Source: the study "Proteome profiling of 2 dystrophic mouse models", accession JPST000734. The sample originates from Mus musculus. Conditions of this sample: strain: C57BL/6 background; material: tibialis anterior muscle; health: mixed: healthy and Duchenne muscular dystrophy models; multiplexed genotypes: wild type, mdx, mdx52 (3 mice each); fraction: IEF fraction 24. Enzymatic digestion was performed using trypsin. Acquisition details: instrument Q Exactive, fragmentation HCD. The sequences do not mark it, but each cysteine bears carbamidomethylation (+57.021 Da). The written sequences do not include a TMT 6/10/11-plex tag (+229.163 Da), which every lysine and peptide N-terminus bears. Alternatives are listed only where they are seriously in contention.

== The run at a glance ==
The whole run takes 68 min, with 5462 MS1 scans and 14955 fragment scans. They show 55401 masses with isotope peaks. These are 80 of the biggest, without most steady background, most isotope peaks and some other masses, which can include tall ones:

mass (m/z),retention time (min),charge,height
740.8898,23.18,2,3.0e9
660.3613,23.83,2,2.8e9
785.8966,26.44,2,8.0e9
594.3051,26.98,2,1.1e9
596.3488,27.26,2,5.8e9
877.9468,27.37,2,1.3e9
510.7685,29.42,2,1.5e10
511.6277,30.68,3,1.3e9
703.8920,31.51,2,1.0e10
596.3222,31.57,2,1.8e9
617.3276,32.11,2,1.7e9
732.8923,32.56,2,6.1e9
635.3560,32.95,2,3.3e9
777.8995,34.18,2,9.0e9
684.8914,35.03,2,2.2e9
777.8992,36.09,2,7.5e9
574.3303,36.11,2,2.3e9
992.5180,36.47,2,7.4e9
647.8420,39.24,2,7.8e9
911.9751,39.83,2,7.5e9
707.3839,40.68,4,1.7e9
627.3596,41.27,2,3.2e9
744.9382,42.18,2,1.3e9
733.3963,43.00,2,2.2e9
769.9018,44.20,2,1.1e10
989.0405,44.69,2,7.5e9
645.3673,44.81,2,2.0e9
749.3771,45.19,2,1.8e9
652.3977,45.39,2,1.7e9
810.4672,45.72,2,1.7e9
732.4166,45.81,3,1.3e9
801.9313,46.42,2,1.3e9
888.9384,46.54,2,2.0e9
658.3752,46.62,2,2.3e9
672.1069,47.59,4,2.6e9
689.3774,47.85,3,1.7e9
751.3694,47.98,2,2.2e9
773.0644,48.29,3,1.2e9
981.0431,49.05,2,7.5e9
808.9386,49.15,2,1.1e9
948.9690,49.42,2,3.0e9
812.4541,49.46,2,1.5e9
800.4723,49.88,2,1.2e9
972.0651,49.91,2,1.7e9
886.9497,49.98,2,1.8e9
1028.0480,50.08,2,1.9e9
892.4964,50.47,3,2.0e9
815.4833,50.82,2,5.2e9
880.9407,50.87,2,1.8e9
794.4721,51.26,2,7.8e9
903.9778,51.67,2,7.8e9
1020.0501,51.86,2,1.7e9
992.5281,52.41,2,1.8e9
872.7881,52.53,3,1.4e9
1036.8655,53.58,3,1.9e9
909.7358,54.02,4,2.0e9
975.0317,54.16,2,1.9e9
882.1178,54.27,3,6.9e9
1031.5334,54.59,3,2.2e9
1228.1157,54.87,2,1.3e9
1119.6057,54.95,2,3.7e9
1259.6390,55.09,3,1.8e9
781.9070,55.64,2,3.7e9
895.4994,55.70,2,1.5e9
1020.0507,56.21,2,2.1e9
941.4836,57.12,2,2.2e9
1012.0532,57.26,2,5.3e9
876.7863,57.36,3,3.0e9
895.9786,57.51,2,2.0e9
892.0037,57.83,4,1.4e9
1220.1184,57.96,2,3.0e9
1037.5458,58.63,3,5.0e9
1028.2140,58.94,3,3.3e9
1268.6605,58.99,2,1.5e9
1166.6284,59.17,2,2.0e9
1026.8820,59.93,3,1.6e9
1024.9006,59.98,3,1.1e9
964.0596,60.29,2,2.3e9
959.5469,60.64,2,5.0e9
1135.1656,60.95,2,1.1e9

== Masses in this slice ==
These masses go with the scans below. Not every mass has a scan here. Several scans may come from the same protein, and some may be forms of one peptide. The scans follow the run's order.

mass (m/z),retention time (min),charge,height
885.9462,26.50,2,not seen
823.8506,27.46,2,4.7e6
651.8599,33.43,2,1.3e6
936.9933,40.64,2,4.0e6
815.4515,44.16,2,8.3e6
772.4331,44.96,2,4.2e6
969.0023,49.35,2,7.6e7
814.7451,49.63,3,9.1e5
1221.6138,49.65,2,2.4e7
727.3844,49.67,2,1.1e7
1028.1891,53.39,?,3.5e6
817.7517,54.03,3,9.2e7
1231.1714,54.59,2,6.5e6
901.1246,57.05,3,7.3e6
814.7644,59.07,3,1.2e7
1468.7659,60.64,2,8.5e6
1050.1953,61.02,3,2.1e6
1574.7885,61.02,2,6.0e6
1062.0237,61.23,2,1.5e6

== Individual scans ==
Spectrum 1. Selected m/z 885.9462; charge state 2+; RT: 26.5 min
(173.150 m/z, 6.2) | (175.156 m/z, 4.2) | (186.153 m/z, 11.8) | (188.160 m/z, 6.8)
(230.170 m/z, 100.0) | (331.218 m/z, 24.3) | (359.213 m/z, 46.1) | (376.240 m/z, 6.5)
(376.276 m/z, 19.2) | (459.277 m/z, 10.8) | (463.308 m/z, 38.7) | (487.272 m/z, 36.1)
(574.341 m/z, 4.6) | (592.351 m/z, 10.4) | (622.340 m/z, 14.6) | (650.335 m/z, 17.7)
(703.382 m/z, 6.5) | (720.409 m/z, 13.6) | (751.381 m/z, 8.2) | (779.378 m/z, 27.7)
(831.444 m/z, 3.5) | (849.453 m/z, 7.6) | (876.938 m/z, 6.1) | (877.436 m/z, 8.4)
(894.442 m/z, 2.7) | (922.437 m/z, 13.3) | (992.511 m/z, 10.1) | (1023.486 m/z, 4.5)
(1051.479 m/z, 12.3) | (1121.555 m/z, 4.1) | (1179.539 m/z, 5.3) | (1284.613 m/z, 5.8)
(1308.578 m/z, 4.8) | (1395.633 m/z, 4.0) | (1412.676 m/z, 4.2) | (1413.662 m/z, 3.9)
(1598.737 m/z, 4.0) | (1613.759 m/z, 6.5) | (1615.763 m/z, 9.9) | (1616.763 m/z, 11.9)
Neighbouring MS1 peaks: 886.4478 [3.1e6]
Possible sequences: {"EQYEE(+14.02)EQESK": 0.90}
Peak annotations:
mz,ion
230.170,cleaved tag
331.218,a1+
359.213,b1+
376.276,y1+
459.277,a2+
463.308,y2+
487.272,b2+
574.341,y3-H2O+
592.351,y3+
622.340,a3+
650.335,b3+
703.382,y4-NH3+
720.409,y4+
751.381,a4+
779.378,b4+
831.444,y5-H2O+
849.453,y5+
876.938,parent-H2O++
877.436,parent-NH3++
894.442,a5+
922.437,b5+
992.511,y6+
1023.486,a6+
1051.479,b6+
1121.555,y7+
1179.539,b7+
1284.613,y8+
1308.578,b8+
1412.676,y9+

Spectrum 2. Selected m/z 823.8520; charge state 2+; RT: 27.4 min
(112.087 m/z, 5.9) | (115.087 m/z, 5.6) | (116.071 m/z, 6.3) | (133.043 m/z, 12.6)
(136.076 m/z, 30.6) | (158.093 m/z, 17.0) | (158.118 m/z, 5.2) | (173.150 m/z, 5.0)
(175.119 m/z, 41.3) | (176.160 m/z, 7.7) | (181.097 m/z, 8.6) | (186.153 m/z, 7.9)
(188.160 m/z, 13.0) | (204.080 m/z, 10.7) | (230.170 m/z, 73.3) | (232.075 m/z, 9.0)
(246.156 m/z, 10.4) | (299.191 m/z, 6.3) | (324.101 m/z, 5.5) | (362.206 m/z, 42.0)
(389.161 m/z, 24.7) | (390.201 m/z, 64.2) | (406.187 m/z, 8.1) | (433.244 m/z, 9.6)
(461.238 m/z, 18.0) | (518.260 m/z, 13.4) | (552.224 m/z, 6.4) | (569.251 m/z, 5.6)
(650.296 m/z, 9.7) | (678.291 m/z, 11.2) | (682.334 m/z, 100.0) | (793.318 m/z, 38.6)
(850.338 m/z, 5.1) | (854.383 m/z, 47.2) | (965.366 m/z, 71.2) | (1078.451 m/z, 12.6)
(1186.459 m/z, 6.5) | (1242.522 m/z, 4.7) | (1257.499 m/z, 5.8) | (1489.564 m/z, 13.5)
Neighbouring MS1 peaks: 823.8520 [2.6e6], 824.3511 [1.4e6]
Possible sequences: {"CAGCDGDLYCAR": 0.99}
Peak annotations:
mz,ion
112.087,imm. R-NH3
133.043,imm. C(cam)
136.076,imm. Y
158.093,y1-NH3+
175.119,y1+
204.080,internal CA-CO
230.170,cleaved tag
232.075,internal CA
246.156,y2+
324.101,internal YC
362.206,a1+
389.161,y3-NH3+
390.201,b1+
406.187,y3+
433.244,a2+
461.238,b2+
518.260,b3+
552.224,y4-NH3+
569.251,y4+
650.296,a4+
678.291,b4+
682.334,y5+
793.318,b5+
850.338,b6+
854.383,y7+
965.366,b7+
1078.451,b8+
1186.459,y10+
1257.499,y11+

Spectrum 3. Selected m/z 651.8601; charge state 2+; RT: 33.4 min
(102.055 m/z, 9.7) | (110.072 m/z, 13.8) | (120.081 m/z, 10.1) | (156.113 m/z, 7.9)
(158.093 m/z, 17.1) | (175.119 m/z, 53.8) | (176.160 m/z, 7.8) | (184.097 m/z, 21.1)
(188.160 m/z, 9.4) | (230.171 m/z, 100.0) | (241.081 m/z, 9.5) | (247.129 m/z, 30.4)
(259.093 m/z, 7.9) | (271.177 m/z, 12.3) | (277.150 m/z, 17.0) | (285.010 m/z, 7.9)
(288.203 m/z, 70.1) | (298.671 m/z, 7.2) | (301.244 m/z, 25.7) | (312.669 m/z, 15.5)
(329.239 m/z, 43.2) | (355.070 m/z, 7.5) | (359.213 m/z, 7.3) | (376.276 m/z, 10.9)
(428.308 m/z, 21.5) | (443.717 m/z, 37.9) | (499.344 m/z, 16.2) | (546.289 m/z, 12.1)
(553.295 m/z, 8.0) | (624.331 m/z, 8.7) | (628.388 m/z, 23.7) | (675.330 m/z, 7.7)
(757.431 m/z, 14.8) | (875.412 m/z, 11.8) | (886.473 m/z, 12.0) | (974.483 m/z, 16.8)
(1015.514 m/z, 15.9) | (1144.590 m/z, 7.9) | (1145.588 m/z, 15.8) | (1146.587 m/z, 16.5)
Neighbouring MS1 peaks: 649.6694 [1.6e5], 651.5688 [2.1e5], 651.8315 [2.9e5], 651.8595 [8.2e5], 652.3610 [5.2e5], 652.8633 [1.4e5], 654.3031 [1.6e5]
Possible sequences: {"VVAEEEQ(+0.98)LR": 0.99}
Peak annotations:
mz,ion
102.055,imm. E
158.093,y1-NH3+
175.119,y1+
230.171,cleaved tag
241.081,internal EE-H2O
259.093,internal EE
271.177,y2-NH3+
288.203,y2+
301.244,a1+
329.239,b1+
428.308,b2+
499.344,b3+
546.289,y4+
628.388,b4+
675.330,y5+
757.431,b5+
875.412,y7+
886.473,b6+
974.483,y8+
1015.514,b7+

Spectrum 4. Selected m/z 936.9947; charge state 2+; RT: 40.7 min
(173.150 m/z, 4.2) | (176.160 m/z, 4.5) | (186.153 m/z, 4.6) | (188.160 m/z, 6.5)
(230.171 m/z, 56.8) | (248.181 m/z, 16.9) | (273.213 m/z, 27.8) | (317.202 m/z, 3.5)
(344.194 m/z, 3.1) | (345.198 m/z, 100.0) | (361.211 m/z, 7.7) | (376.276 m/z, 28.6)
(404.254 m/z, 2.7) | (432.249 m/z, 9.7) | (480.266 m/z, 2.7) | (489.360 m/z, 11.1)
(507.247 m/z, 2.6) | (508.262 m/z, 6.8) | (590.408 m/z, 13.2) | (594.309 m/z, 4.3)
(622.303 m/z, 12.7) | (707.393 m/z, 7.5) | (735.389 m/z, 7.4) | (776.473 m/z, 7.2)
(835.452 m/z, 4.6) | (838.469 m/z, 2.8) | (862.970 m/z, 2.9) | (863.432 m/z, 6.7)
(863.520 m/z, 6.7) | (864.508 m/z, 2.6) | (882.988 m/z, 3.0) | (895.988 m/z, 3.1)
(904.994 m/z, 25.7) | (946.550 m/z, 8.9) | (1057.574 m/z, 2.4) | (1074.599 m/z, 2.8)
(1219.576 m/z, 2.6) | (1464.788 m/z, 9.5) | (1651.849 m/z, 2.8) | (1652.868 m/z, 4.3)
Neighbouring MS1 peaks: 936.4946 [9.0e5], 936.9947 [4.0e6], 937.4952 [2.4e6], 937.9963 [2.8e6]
Possible sequences: {"N(+0.98)YNLQM(+15.99)SGETLK": 0.99}
Peak annotations:
mz,ion
230.171,cleaved tag
317.202,a1+
345.198,b1+
376.276,y1+
480.266,a2+
489.360,y2+
508.262,b2+
590.408,y3+
594.309,a3+
622.303,b3+
707.393,a4+
735.389,b4+
776.473,y5+
904.994,parent-CH4SO++
1074.599,y8-CH4SO+
1219.576,b9-CH4SO+
1464.788,y11-CH4SO+

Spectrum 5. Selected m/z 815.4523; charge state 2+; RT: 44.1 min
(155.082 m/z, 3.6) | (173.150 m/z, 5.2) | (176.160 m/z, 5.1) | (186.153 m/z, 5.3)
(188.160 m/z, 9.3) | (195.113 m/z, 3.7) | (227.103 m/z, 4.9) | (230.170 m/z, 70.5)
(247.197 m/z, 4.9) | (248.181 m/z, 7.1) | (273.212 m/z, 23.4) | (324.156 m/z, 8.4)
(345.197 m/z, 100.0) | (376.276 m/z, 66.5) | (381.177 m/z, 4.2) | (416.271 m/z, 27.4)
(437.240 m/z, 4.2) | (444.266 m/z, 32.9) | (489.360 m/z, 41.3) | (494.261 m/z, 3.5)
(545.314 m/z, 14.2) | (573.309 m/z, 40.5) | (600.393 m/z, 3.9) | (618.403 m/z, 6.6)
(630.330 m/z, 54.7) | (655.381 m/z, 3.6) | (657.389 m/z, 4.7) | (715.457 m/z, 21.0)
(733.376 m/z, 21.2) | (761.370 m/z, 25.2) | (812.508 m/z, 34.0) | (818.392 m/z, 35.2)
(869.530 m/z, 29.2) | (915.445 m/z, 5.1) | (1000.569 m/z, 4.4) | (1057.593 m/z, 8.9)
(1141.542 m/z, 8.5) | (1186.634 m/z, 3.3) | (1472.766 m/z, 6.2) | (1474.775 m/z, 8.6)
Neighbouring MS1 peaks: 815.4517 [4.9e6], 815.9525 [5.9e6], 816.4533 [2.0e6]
Possible sequences: {"DVEGMGPPEIK": 0.99}
Peak annotations:
mz,ion
155.082,internal GP
195.113,internal PP
227.103,internal PE
230.170,cleaved tag
324.156,internal PPE
345.197,b1+
376.276,y1+
381.177,internal GPPE
416.271,a2+
437.240,internal PPEI
444.266,b2+
489.360,y2+
545.314,a3+
573.309,b3+
600.393,y3-H2O+
618.403,y3+
630.330,b4+
715.457,y4+
733.376,a5+
761.370,b5+
812.508,y5+
818.392,b6+
869.530,y6+
915.445,b7+
1000.569,y7+
1057.593,y8+
1141.542,b9+
1186.634,y9+

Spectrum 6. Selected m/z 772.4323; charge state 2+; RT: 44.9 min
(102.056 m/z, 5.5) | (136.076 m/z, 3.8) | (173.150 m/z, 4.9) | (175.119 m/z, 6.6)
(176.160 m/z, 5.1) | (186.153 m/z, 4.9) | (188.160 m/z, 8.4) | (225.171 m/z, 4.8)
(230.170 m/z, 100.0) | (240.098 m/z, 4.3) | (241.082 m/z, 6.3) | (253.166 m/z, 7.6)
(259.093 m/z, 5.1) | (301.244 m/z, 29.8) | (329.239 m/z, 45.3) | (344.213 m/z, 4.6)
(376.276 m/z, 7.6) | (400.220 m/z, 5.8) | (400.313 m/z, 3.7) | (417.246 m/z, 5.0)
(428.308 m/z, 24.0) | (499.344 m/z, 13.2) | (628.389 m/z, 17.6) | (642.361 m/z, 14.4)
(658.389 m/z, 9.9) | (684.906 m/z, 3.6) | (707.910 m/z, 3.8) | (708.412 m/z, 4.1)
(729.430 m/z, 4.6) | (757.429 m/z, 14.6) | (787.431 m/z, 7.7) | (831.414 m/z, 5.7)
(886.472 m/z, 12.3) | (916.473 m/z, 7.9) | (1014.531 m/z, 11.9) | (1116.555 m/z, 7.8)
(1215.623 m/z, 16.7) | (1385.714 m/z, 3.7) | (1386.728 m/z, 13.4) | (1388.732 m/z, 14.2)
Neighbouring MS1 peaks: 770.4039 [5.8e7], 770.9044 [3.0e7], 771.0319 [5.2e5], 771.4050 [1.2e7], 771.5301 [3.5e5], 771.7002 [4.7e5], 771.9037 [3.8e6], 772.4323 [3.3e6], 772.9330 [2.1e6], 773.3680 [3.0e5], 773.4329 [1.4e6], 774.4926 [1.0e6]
Against scan 3, this peptide measures about 241.14 Da heavier. Recurring here: that scan's b1+, b2+, b3+, b4+, b5+ and b6+. Moved by the same mass: scan 3's y4+ to 787.431 (y6+ here), y5+ to 916.473 (y7+ here), y7+ to 1116.555 (y9+ here), y8+ to 1215.623 (y10+ here).
Possible sequences: {"VVAEEEQLRLE": 0.99}
Peak annotations:
mz,ion
102.056,imm. E
230.170,cleaved tag
241.082,internal EE-H2O
259.093,internal EE
301.244,a1+
329.239,b1+
400.220,y3-NH3+
400.313,a2+
417.246,y3+
428.308,b2+
499.344,b3+
628.389,b4+
642.361,b9++
658.389,y5+
729.430,a5+
757.429,b5+
787.431,y6+
886.472,b6+
916.473,y7+
1014.531,b7+
1116.555,y9+
1215.623,y10+

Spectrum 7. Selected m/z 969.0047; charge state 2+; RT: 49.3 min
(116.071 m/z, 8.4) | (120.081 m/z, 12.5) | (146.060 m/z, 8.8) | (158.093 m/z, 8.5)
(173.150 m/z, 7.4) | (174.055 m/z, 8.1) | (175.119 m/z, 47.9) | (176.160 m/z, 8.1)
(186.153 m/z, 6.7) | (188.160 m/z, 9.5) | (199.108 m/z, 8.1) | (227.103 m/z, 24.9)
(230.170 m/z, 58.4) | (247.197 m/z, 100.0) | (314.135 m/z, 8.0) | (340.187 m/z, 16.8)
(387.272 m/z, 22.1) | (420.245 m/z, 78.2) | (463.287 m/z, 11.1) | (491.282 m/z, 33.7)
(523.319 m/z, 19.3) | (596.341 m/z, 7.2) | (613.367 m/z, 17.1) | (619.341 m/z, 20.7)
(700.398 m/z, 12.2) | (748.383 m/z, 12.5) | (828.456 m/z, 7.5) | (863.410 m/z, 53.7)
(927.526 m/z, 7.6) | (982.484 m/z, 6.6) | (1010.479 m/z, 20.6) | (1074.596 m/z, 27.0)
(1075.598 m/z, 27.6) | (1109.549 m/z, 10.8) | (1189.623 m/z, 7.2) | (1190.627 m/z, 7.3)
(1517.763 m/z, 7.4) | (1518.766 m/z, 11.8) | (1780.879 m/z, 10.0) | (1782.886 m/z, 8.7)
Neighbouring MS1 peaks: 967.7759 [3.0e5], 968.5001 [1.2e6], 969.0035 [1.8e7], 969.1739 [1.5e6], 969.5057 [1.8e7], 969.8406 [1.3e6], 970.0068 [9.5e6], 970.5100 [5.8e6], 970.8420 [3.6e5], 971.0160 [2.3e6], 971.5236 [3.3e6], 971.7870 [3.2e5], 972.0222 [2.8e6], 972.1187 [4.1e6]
Possible sequences: {"W(+3.99)AQEDFVQSPELVR": 0.90}
Peak annotations:
mz,ion
120.081,imm. F
158.093,y1-NH3+
175.119,y1+
199.108,internal PE-CO
227.103,internal PE
230.170,cleaved tag
314.135,internal SPE
340.187,internal PEL
387.272,y3+
420.245,b1+
463.287,a2+
491.282,b2+
596.341,y5-NH3+
613.367,y5+
619.341,b3+
700.398,y6+
748.383,b4+
828.456,y7+
863.410,b5+
927.526,y8+
982.484,a6+
1010.479,b6+
1074.596,y9+
1075.598,y9+ isotope
1109.549,b7+
1189.623,y10+
1190.627,y10+ isotope
1517.763,y13+
1518.766,y13+ isotope

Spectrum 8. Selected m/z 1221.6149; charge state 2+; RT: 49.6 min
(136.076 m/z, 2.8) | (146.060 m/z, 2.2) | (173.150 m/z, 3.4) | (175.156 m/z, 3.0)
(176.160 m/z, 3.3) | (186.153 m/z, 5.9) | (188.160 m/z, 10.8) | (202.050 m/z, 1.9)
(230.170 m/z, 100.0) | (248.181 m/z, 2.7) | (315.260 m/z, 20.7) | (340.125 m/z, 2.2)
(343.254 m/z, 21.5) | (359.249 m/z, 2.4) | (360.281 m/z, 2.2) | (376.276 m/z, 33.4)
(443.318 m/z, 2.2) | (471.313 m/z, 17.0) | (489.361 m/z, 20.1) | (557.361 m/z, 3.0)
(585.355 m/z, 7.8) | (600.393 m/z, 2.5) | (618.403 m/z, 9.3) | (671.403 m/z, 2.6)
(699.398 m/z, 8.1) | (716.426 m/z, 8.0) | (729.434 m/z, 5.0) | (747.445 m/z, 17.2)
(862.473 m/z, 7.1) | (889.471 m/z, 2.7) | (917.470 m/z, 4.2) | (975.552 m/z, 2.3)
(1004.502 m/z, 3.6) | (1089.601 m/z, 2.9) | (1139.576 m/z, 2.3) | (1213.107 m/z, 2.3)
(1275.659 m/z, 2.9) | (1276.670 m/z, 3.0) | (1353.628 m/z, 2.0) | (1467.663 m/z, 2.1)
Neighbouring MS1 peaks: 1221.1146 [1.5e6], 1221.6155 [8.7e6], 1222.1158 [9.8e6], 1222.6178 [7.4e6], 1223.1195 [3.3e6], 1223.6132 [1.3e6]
Possible sequences: {"IQNNW(+31.99)SYGENIDEELK": 0.90}
Peak annotations:
mz,ion
136.076,imm. Y
230.170,cleaved tag
315.260,a1+
343.254,b1+
359.249,y1-NH3+
376.276,y1+
443.318,a2+
471.313,b2+
489.361,y2+
557.361,a3+
585.355,b3+
600.393,y3-H2O+
618.403,y3+
671.403,a4+
699.398,b4+
729.434,y4-H2O+
747.445,y4+
862.473,y5+
889.471,a5+
917.470,b5+
975.552,y6+
1004.502,b6+
1089.601,y7+
1213.107,parent-NH3++
1275.659,y9+
1276.670,y9+ isotope
1353.628,b9+
1467.663,b10+

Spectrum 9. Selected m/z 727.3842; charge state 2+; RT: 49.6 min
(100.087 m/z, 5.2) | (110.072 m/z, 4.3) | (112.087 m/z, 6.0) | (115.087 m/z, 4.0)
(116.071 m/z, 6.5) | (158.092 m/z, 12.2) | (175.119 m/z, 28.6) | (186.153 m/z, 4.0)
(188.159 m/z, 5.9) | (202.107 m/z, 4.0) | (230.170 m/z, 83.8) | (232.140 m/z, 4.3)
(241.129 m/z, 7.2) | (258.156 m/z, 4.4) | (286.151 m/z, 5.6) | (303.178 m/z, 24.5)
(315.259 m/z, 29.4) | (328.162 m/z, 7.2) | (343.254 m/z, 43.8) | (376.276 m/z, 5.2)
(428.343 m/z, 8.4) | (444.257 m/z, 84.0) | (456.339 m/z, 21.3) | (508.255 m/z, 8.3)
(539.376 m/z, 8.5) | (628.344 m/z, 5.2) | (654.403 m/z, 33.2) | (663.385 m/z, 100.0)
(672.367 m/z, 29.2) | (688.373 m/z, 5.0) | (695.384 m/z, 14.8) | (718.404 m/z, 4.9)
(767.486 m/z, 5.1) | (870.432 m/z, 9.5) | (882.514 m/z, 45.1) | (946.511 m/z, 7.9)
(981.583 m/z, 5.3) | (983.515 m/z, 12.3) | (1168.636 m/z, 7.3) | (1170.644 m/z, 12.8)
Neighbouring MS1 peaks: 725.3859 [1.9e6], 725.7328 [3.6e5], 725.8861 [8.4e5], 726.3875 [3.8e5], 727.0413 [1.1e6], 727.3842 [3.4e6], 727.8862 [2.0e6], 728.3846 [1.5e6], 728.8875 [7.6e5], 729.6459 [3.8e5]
Possible sequences: {"LLM(+15.99)DLDVSM(+15.99)R": 0.99}
Peak annotations:
mz,ion
112.087,imm. R-NH3
158.092,y1-NH3+
175.119,y1+
230.170,cleaved tag
258.156,y2-CH4SO+
315.259,a1+
343.254,b1+
428.343,a2+
444.257,y4-CH4SO+
456.339,b2+
508.255,y4+
539.376,b3-CH4SO+
654.403,b4-CH4SO+
672.367,y6-CH4SO+
695.384,parent-CH4SO++
718.404,b4+
767.486,b5-CH4SO+
882.514,b6-CH4SO+
946.511,b6+
981.583,b7-CH4SO+

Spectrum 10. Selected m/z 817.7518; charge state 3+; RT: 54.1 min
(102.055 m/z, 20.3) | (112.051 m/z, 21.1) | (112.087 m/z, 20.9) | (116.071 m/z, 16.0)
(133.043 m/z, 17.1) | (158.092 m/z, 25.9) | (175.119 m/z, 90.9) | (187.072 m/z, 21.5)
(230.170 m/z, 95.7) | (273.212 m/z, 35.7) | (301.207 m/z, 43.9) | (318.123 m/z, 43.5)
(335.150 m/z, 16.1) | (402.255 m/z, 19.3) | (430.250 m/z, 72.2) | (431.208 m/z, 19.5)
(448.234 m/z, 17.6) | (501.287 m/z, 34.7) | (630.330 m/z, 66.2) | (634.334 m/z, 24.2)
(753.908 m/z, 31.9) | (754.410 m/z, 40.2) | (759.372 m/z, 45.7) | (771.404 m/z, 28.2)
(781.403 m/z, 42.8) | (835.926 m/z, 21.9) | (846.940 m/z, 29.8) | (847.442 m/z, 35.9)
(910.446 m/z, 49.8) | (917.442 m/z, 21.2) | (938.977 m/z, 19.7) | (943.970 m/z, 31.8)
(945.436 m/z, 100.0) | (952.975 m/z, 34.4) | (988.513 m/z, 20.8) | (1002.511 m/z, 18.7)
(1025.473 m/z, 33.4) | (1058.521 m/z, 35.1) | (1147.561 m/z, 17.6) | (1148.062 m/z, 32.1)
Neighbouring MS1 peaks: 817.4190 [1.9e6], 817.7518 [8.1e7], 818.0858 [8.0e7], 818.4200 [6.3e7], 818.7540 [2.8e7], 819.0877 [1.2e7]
Possible sequences: {"AEAEEGELLVRDEFSVLCR": 0.99}
Peak annotations:
mz,ion
102.055,imm. E
112.087,imm. R-NH3
133.043,imm. C(cam)
158.092,y1-NH3+
175.119,y1+
187.072,internal EG
230.170,cleaved tag
273.212,a1+
301.207,b1+
318.123,y2-NH3+
335.150,y2+
402.255,a2+
430.250,b2+
431.208,y3-NH3+
448.234,y3+
501.287,b3+
630.330,b4+
634.334,y5+
753.908,y12++
754.410,y12++ isotope
759.372,b5+
771.404,b12++
781.403,y6+
835.926,b13++
846.940,y14++
847.442,y14++ isotope
910.446,y7+
917.442,a7+
943.970,b15-H2O++
945.436,b7+
952.975,b15++
1002.511,b16++
1025.473,y8+
1058.521,b8+

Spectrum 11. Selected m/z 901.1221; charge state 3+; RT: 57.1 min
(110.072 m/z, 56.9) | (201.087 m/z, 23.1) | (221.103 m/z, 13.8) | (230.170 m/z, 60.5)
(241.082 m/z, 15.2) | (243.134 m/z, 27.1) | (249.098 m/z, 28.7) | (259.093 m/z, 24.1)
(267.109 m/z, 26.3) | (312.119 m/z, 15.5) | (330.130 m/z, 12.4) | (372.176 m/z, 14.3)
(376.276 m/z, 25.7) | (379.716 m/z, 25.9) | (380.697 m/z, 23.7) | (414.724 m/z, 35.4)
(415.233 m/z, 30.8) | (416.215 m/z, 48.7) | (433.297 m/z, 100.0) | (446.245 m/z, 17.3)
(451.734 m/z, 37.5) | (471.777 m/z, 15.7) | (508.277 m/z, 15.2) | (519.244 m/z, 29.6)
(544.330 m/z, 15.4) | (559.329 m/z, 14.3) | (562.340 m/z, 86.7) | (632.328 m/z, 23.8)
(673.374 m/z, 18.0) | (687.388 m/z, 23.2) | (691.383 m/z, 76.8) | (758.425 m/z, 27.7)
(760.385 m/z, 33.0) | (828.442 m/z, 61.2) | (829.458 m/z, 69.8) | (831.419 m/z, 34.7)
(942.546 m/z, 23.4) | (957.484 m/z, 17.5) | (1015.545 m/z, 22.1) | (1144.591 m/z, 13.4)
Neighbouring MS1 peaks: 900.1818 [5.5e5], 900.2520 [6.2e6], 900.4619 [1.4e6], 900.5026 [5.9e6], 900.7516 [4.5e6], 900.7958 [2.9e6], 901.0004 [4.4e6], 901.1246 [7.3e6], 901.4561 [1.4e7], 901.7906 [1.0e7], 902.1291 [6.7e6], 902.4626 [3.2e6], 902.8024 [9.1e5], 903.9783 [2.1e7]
Possible sequences: {"CELQAALEEAEASLEHEEGK": 0.50, "CEIQAALEEAEASLEHEEGK": 0.50}
Peak annotations for the first candidate:
mz,ion
110.072,imm. H
201.087,internal EA
230.170,cleaved tag
241.082,internal EE-H2O
243.134,internal EL
249.098,internal EH-H2O
259.093,internal EE
267.109,internal EH
312.119,internal EEA-H2O
330.130,internal EEA
372.176,internal LEE
376.276,y1+
414.724,y5++
433.297,y2+
519.244,b2+
544.330,y3-H2O+
562.340,y3+
632.328,b3+
673.374,y4-H2O+
691.383,y4+
760.385,b4+
828.442,y5+
831.419,b5+
957.484,y6+
1015.545,b7+
1144.591,b8+

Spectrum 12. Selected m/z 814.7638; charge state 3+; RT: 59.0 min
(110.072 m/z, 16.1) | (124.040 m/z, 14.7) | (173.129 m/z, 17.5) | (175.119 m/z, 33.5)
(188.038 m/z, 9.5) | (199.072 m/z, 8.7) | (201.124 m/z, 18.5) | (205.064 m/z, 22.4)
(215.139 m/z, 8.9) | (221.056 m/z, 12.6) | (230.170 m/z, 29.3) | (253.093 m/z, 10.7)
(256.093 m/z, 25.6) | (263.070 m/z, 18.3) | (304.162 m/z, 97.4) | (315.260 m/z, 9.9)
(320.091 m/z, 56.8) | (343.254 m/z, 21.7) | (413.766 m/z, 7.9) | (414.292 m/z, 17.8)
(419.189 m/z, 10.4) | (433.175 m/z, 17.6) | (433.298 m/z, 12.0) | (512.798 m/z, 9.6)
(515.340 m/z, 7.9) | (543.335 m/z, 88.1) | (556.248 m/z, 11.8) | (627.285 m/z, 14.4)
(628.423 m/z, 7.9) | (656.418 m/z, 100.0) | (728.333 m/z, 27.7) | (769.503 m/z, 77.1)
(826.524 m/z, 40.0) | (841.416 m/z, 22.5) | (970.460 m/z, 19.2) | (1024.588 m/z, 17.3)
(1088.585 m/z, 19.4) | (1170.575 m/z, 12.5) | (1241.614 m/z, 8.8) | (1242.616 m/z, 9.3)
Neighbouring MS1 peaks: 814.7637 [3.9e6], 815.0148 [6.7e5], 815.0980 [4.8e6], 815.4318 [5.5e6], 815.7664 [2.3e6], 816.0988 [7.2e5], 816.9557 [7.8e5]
Possible sequences: {"IAELLGM(+15.99)DLASLEITAHN(+0.98)ER": 0.99}
Peak annotations:
mz,ion
110.072,imm. H
173.129,internal SL-CO
175.119,y1+
201.124,internal SL
205.064,internal GM(+15.99)
215.139,internal IT
230.170,cleaved tag
253.093,internal HN(+0.98)
263.070,internal M(+15.99)D
304.162,y2+
315.260,a1+
320.091,internal GM(+15.99)D
343.254,b1+
414.292,b2+
419.189,y3+
433.175,internal LGM(+15.99)D
515.340,a3+
543.335,b3+
556.248,y4+
627.285,y5+
628.423,a4+
656.418,b4+
728.333,y6+
769.503,b5+
826.524,b6+
841.416,y7+
970.460,y8+
1024.588,b8-CH4SO+
1088.585,b8+
1170.575,y10+
1241.614,y11+
1242.616,y11+ isotope

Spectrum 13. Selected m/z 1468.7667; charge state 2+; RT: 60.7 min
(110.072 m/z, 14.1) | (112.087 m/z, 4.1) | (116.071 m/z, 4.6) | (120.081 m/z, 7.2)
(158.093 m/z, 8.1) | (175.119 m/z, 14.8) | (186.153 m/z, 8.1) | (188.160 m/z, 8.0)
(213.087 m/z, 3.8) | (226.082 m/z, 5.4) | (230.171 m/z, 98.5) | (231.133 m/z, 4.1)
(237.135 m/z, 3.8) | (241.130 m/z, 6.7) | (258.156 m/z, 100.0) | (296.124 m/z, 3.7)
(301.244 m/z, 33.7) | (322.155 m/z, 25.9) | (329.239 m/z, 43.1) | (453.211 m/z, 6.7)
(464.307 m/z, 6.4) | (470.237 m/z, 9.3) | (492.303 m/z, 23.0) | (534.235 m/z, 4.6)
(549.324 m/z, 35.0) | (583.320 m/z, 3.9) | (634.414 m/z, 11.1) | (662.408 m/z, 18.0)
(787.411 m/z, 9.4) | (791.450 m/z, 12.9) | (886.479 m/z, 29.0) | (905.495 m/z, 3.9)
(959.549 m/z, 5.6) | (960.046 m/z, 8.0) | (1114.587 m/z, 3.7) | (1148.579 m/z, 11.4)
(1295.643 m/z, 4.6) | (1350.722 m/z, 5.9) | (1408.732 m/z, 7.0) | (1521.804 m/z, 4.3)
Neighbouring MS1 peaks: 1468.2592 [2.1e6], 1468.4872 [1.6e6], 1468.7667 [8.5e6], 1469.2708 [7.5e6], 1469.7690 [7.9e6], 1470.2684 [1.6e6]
Possible sequences: {"VYGIENQDFLLHVLDVGFLPDM(+15.99)R selected as M+1": 0.99}
Peak annotations:
mz,ion
110.072,imm. H
112.087,imm. R-NH3
120.081,imm. F
158.093,y1-NH3+
175.119,y1+
213.087,internal PD
230.171,cleaved tag
237.135,internal HV
258.156,y2-CH4SO+
301.244,a1+
322.155,y2+
329.239,b1+
464.307,a2+
470.237,y4-CH4SO+
492.303,b2+
534.235,y4+
549.324,b3+
583.320,y5-CH4SO+
634.414,a4+
662.408,b4+
787.411,y7-CH4SO+
791.450,b5+
886.479,y8-CH4SO+
905.495,b6+
1114.587,y10-CH4SO+
1148.579,b8+
1295.643,b9+
1350.722,y12-CH4SO+
1408.732,b10+
1521.804,b11+

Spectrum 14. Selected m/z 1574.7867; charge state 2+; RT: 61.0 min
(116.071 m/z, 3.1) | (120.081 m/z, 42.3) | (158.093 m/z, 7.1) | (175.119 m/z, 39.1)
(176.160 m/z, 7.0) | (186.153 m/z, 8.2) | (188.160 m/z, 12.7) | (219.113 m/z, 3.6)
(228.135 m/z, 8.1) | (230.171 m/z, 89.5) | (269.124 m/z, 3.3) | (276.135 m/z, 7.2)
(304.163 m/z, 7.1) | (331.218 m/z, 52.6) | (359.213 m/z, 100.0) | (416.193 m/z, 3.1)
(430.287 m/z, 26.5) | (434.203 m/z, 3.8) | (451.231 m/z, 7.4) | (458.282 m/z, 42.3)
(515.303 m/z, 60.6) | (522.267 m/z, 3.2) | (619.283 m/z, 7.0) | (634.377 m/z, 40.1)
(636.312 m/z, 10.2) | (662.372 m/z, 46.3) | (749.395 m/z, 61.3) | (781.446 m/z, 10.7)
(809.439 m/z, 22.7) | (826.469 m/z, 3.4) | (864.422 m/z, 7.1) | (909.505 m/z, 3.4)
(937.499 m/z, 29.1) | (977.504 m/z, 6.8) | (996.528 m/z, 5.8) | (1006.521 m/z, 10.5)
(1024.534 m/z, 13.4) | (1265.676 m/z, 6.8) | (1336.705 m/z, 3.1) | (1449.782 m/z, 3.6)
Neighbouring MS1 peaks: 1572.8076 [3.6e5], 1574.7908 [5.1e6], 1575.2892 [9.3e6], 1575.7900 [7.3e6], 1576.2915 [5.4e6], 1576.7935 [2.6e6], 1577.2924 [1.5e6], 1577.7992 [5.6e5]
Possible sequences: {"EVGFFQSIQALM(+15.99)QTCSVLDLNAFER": 0.99}
Peak annotations:
mz,ion
120.081,imm. F
158.093,y1-NH3+
175.119,y1+
219.113,internal AF
228.135,internal LN
230.171,cleaved tag
276.135,internal FQ
304.163,y2+
331.218,a1+
359.213,b1+
430.287,a2+
434.203,y3-NH3+
451.231,y3+
458.282,b2+
515.303,b3+
522.267,y4+
619.283,y5-NH3+
634.377,a4+
636.312,y5+
662.372,b4+
749.395,y6+
781.446,a5+
809.439,b5+
864.422,y7+
909.505,a6+
937.499,b6+
977.504,y8+
1006.521,b7-H2O+
1024.534,b7+
1265.676,b9+
1336.705,b10+

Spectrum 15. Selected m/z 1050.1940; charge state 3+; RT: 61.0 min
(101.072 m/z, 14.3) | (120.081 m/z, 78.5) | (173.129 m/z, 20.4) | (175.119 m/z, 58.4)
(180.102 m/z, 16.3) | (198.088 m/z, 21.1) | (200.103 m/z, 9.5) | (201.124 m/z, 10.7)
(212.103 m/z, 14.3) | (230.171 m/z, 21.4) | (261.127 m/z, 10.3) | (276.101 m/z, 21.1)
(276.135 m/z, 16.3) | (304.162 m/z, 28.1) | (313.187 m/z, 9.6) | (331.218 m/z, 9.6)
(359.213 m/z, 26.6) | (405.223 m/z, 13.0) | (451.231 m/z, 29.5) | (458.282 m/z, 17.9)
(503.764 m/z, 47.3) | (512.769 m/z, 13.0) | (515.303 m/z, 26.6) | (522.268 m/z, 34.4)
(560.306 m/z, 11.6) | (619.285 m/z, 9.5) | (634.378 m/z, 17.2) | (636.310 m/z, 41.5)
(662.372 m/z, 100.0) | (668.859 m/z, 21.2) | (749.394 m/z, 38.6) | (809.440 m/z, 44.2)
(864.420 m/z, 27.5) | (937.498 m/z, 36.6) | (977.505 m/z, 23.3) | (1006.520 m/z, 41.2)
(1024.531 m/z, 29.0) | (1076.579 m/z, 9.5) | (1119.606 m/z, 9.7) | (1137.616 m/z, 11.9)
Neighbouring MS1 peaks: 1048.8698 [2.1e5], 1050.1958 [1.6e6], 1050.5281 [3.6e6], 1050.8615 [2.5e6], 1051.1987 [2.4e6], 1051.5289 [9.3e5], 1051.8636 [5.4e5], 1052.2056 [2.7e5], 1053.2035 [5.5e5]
Same neutral mass as scan 14, in a different charge state and at about the same time. The peaks in common include scan 14's y1+, y2+, y3+, y4+, y5+, y6+, y7+ and y8+.
Possible sequences: {"EVGFFQSIQALM(+15.99)QTCSVLDLNAFER": 0.99}
Peak annotations:
mz,ion
101.072,imm. Q
120.081,imm. F
173.129,internal SI-CO
175.119,y1+
200.103,internal QA
201.124,internal SI
230.171,cleaved tag
261.127,internal LM(+15.99)
276.101,internal M(+15.99)Q
276.135,internal FQ
304.162,y2+
313.187,internal IQA
331.218,a1+
359.213,b1+
451.231,y3+
458.282,b2+
515.303,b3+
522.268,y4+
619.285,y5-NH3+
634.378,a4+
636.310,y5+
662.372,b4+
749.394,y6+
809.440,b5+
864.420,y7+
937.498,b6+
977.505,y8+
1006.520,b7-H2O+
1024.531,b7+
1076.579,y9+
1119.606,b8-H2O+
1137.616,b8+

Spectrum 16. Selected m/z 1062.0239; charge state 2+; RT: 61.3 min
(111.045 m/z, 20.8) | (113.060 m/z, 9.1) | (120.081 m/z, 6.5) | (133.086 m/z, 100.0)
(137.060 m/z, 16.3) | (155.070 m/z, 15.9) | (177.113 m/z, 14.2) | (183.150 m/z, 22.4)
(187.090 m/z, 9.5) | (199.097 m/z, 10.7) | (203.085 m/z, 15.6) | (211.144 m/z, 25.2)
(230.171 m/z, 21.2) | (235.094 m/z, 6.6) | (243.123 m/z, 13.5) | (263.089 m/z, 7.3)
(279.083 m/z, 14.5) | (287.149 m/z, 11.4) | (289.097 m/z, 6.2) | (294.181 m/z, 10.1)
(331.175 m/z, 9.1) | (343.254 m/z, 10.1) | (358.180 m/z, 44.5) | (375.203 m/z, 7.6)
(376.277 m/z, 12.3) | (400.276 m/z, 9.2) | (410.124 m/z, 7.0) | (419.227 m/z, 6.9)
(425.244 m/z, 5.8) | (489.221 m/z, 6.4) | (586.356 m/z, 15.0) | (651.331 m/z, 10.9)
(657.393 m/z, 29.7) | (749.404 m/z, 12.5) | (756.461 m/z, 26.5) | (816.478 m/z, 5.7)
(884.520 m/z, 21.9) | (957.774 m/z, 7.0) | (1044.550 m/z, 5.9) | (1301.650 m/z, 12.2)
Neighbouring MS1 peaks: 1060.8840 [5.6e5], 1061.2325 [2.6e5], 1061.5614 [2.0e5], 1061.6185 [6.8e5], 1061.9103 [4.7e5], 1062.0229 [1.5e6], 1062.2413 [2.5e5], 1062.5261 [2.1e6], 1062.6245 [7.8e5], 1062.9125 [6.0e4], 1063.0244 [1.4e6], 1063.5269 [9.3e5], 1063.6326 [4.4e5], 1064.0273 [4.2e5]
Possible sequences: {"LGWAVQCQEPLMM(+15.99)MAL": 0.35, "LGWAVQCQEPLM(+15.99)MMAL": 0.35, "LGWAVQCQEPLMMM(+15.99)AL": 0.25}
Peak annotations for the first candidate:
mz,ion
230.171,cleaved tag
343.254,b1+
400.276,b2+
410.124,internal MM(+15.99)M
489.221,internal PLMM(+15.99)
586.356,b3+
657.393,b4+
756.461,b5+
884.520,b6+
1044.550,b7+
1301.650,b9+

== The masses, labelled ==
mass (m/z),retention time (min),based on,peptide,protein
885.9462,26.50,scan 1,EQYEE(+14.02)EQESK,Myh2
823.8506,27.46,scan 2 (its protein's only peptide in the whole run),CAGCDGDLYCAR,Zfyve19 (rests on one peptide)
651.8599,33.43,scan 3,VVAEEEQ(+0.98)LR,Ryr1
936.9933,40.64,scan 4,N(+0.98)YNLQM(+15.99)SGETLK,Ryr1
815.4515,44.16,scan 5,DVEGMGPPEIK,Ryr1
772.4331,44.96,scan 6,VVAEEEQLRLE,Ryr1
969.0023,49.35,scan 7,W(+3.99)AQEDFVQSPELVR,Ryr1
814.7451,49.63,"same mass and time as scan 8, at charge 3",IQNNW(+31.99)SYGENIDEELK,Ryr1
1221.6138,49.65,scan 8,IQNNW(+31.99)SYGENIDEELK,Ryr1
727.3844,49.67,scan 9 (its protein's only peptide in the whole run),LLM(+15.99)DLDVSM(+15.99)R,Map2k6 (rests on one peptide)
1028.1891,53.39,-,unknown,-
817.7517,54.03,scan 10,AEAEEGELLVRDEFSVLCR,Ryr1
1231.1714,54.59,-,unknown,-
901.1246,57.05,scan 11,CELQAALEEAEASLEHEEGK (I or L uncertain),Myh2 (or a close relative)
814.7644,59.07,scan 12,IAELLGM(+15.99)DLASLEITAHN(+0.98)ER,Ryr1
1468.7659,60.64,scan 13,VYGIENQDFLLHVLDVGFLPDM(+15.99)R selected as M+1,Ryr1
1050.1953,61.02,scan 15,EVGFFQSIQALM(+15.99)QTCSVLDLNAFER,Ryr1
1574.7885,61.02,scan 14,EVGFFQSIQALM(+15.99)QTCSVLDLNAFER,Ryr1
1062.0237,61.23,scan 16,LGWAVQCQEPLMM(+15.99)MAL (site uncertain),Ryr1

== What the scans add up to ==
- Scans 1 and 11: 2 peptides of Myosin-2 (Myh2, G3UW82). These scans cover residues 1352-1361 and 1545-1564 of its 1942 residues. 1 of the peptides could also come from a close relative.
- Scans 3, 4, 5, 6, 7, 8, 10, 12, 13, 14, 15 and 16: 11 peptides of Ryanodine receptor 1 (Ryr1, E9PZQ0). These scans cover residues 331-341, 920-931, 1625-1640, 2106-2119, 2510-2532, 2772-2787, 3373-3383, 3386-3404, 3828-3852 and 4735-4754 of its 5035 residues.